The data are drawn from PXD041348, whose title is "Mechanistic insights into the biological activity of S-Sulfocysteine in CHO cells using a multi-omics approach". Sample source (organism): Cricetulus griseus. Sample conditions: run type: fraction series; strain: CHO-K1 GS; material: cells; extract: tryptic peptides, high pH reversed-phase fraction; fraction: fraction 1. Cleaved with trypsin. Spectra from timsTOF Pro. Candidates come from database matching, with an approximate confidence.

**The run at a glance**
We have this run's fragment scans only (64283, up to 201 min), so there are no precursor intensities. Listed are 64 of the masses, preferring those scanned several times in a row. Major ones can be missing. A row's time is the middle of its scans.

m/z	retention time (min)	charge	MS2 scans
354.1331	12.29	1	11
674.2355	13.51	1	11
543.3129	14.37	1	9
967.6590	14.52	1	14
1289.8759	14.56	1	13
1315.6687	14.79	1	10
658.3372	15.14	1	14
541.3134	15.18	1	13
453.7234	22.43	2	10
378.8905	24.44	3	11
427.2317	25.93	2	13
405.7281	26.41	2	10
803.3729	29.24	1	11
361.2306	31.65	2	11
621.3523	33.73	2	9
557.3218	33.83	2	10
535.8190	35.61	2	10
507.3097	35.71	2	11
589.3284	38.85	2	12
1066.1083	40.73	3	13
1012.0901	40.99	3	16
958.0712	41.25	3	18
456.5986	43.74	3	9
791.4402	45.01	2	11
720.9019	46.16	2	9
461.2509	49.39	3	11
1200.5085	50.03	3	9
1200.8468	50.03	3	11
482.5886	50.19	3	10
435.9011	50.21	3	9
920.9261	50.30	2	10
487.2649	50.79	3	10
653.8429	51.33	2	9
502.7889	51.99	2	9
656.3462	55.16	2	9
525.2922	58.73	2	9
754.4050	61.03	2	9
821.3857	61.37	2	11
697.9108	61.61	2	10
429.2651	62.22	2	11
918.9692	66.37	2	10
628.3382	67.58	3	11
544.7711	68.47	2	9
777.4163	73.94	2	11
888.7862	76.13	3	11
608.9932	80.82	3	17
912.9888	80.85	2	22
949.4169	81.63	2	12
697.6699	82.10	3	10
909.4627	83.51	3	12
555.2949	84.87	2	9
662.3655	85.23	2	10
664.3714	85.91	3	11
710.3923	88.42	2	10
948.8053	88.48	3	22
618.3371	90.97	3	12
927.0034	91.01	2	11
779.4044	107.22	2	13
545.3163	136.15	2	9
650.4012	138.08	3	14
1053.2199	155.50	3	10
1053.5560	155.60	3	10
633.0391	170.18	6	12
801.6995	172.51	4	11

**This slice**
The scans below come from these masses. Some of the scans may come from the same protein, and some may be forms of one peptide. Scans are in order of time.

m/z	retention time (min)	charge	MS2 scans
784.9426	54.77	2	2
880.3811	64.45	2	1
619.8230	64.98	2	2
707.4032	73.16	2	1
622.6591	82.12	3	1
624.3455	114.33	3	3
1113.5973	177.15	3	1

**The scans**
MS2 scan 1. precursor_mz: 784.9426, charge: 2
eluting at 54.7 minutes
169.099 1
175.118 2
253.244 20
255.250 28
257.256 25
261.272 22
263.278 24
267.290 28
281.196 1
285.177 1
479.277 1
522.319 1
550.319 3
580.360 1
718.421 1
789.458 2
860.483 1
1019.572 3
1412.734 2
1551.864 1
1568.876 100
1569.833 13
Rank 1: not identified

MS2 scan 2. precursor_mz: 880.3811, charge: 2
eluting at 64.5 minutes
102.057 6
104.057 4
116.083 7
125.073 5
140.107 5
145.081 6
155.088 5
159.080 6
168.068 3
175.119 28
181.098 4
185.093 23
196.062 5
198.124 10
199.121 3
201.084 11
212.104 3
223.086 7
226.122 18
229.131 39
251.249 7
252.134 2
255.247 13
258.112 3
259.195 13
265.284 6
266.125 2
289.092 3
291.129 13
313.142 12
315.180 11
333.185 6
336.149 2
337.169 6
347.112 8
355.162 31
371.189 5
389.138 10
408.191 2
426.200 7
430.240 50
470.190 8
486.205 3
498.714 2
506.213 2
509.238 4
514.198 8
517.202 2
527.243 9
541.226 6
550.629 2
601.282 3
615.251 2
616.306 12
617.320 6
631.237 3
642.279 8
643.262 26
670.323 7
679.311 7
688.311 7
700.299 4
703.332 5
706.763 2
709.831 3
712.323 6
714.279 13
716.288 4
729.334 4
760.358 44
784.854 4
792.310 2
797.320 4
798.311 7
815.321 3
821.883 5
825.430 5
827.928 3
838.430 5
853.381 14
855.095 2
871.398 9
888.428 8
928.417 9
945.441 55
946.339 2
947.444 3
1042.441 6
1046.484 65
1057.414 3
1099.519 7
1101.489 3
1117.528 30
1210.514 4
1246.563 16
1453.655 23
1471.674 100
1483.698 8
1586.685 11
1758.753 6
Rank 1: [+42.0106]-MDPQEATGQGSGEPSAR (99%)
Protein: Coordinator of PRMT5 and differentiation stimulator isoform X2 (Coprs, A0A8C2MT99)
Ion assignments:
y15 1471.674
y11 1046.484
y10 945.441
y4 430.240
y8 760.358
y2-17 229.131
internal PQE 355.162
y12 1117.528
y1 175.119
internal PS 185.093
y15-18 1453.655
y13 1246.563
b6 714.279
y6 616.306
y3-18 315.180
y16 1586.685
internal PQEAT 527.243
y9-17 871.398
y10-17 928.417
y9 888.428
b4 514.198
internal DPQE 470.190
internal PQEA 426.200
b7-17 798.311
y12-18 1099.519
y14-17^2 679.311
y3 333.185
y7 703.332
y16-18^2 784.854
b7-18 797.320
b10 1057.414
b7 815.321

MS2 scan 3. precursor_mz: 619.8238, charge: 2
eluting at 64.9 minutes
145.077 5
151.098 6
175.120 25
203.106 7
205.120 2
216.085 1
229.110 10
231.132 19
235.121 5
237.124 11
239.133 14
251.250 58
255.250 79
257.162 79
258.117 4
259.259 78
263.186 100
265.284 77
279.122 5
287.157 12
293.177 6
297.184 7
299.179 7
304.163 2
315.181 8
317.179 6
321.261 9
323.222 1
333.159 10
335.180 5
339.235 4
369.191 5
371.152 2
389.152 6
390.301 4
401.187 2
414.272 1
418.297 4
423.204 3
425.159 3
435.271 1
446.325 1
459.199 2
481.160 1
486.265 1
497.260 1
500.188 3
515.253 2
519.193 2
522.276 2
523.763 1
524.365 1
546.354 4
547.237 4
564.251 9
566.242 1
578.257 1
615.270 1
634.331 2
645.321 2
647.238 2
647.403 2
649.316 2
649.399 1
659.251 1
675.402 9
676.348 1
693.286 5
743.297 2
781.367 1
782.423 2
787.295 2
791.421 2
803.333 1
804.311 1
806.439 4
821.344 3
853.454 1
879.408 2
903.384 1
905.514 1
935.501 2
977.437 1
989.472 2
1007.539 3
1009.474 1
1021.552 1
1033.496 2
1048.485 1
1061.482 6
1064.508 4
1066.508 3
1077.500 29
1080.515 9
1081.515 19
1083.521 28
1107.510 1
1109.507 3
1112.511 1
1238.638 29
Rank 1: [+304.2071]-IQEMEER (90%)
Protein: Formin-binding protein 1 isoform X2 (Fnbp1, A0A9J7JWT7)
Ion assignments:
parent 1238.638
y1 175.120
y4 564.251
b3 675.402
y5 693.286
a1 390.301
b1 418.297
b2 546.354
b4 806.439
b6 1064.508
y6 821.344
b5 935.501
y2 304.163
a3 647.403
y6-17 804.311
y6-18 803.333

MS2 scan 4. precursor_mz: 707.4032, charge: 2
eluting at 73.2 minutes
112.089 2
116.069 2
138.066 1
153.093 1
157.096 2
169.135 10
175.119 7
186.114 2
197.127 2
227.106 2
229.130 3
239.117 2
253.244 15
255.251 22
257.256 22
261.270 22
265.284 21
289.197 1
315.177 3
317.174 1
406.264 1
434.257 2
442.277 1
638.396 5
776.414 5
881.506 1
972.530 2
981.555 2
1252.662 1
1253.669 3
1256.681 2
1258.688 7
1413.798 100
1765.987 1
Rank 1: [+304.2071]-EVGGEPVPVAR (90%)
Protein: Cytosolic arginine sensor for mTORC1 subunit 1 (H671_1g2884, A0A061IMX9)
Ion assignments:
parent 1413.798
y1 175.119
y6 638.396
b5 776.414
y2-17 229.130
b7 972.530
b1 434.257
y4 442.277
a1 406.264

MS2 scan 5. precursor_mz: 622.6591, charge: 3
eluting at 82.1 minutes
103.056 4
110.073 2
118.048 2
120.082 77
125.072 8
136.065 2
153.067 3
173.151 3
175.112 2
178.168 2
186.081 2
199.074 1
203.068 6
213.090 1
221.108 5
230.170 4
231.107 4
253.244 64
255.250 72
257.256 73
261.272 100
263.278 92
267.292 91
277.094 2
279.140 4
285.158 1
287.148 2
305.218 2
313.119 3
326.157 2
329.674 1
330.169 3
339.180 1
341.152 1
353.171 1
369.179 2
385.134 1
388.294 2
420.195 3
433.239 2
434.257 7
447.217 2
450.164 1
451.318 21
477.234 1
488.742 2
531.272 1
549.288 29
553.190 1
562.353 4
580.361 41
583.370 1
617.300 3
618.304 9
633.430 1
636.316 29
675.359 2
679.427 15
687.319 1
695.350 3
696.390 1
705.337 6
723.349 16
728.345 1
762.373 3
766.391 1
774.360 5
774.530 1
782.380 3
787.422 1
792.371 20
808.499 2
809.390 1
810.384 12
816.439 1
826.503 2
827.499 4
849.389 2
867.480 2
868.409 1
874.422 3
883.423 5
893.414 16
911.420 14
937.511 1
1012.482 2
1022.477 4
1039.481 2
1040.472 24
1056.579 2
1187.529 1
Rank 1: [+304.2071]-EDSSSTEFVEK[+304.2071] (99%)
Protein: Sorting nexin-2 (Snx2, A0A9J7FG54)
Ion assignments:
Imm-F 120.082
y2 580.361
b3 636.316
b2 549.288
b7 1040.472
y1 451.318
b5-18 792.371
b6-18 893.414
b4 723.349
y3 679.427
b6 911.420
b5 810.384
b3-18 618.304
b1 434.257
b4-18 705.337
b7-18 1022.477
y2-18 562.353
a5 782.380
a4 695.350
y4 826.503
a7 1012.482
y4-18 808.499
y6 1056.579
b2-18 531.272
internal TEFV 477.234
b8 1187.529

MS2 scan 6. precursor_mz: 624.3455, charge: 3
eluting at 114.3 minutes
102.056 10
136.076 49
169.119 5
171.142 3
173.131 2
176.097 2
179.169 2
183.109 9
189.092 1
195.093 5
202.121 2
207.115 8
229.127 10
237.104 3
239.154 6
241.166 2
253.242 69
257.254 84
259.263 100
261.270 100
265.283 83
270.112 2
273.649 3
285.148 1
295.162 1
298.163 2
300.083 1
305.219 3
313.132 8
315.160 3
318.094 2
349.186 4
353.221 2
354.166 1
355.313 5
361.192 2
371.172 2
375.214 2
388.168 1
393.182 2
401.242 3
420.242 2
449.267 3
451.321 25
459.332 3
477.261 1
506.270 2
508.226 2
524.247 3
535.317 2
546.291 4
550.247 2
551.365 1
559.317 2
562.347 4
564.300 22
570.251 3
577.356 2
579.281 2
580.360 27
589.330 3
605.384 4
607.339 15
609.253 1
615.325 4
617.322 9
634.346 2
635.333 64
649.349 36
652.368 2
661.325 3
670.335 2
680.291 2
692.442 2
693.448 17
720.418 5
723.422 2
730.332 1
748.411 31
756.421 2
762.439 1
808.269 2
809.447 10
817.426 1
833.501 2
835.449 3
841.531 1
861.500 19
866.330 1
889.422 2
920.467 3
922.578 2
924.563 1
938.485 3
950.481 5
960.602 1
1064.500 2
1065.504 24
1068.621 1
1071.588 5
Rank 1: [+304.2071]-DGSAISDDLLEK[+304.2071] (99%)
Protein: Neurolysin, mitochondrial (Nln, G3H4M6)
Ion assignments:
b4 635.333
b5 748.411
y2 580.360
y1 451.321
b8 1065.504
b3 564.300
y3 693.448
a4 607.339
Imm-E 102.056
b4-18 617.322
a5 720.418
b7 950.481
y2-18 562.347
b3-18 546.291
b6 835.449
a2 449.267
internal SDD 318.094
b1 420.242
internal SDD-18 300.083
b2 477.261

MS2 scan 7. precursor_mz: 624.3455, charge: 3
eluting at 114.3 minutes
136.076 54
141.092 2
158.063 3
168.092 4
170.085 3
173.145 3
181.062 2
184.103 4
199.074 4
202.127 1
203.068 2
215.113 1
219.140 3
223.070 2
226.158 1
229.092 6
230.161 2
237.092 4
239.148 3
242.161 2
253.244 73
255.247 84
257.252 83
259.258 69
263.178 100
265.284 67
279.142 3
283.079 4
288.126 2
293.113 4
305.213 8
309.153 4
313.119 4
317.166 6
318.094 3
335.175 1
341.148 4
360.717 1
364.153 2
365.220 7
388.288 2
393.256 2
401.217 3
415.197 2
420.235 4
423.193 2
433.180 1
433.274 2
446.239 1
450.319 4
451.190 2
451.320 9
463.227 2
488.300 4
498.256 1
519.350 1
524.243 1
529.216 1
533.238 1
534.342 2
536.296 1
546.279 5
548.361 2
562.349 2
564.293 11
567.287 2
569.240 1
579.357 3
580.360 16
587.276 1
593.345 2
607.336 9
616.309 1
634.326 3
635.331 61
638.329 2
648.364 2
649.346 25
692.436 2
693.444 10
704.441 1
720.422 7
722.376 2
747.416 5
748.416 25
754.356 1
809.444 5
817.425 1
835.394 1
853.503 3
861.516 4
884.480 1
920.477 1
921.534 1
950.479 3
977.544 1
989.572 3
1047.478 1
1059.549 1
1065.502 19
Same precursor as scan 6 and at about the same time. Shared peaks include that scan's b3, b4, b5, b7, b8, y1, y2 and y3.
Rank 1: [+304.2071]-DGSAISDDLLEK[+304.2071] (99%)
Protein: Neurolysin, mitochondrial (Nln, G3H4M6)
Ion assignments:
b4 635.331
b5 748.416
b8 1065.502
y2 580.360
b3 564.293
y3 693.444
y1 451.320
a4 607.336
tag ion 305.213
a5 720.422
b3-18 546.279
b1 420.235
b7 950.479
y2-18 562.349
b8-18 1047.478
a3 536.296

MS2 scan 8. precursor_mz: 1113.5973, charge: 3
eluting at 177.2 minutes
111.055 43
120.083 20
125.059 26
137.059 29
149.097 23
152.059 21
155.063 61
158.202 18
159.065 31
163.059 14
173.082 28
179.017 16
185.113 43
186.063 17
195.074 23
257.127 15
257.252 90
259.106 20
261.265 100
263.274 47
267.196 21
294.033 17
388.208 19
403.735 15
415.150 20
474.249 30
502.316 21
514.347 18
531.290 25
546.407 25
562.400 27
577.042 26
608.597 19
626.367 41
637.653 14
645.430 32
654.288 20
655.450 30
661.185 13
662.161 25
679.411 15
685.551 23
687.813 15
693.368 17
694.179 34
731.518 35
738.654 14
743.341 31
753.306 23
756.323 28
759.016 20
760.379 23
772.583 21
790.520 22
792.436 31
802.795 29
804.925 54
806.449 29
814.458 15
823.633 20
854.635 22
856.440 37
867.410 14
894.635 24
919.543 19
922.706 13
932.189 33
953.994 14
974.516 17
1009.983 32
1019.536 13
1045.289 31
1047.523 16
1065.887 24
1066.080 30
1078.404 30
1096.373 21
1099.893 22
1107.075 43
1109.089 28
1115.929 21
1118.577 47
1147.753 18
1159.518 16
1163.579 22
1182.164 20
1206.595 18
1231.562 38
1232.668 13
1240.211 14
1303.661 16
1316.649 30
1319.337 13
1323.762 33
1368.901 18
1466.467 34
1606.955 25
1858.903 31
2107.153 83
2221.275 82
Rank 1: [+304.2071]-SATEIIGSFLDSTSPLLAIAAC[+57.0215]TALGEIGR (60%); other (40%)
Protein: Proteasome adapter and scaffold protein ECM29 (Ecpas, A0A9J7JAL6), if the peptide is right
Ion assignments:
y11 1118.577
y6-18 626.367
b10 1323.762
b5 806.449
y5 531.290
Imm-F 120.083
b6 919.543
b4 693.368
y10 1047.523

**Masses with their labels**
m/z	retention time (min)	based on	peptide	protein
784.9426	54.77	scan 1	no label	-
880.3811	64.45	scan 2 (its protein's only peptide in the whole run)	[+42.0106]-MDPQEATGQGSGEPSAR	Coprs (rests on one peptide)
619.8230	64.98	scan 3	[+304.2071]-IQEMEER	Fnbp1
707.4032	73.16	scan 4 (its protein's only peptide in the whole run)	[+304.2071]-EVGGEPVPVAR	Cytosolic arginine sensor for mTORC1 subunit 1 (A0A061IMX9) (rests on one peptide)
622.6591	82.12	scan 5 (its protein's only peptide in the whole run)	[+304.2071]-EDSSSTEFVEK[+304.2071]	Snx2 (rests on one peptide)
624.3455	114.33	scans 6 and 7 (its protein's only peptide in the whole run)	[+304.2071]-DGSAISDDLLEK[+304.2071]	Nln (rests on one peptide)
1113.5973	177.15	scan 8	[+304.2071]-SATEIIGSFLDSTSPLLAIAAC[+57.0215]TALGEIGR (uncertain)	Ecpas, if the peptide is right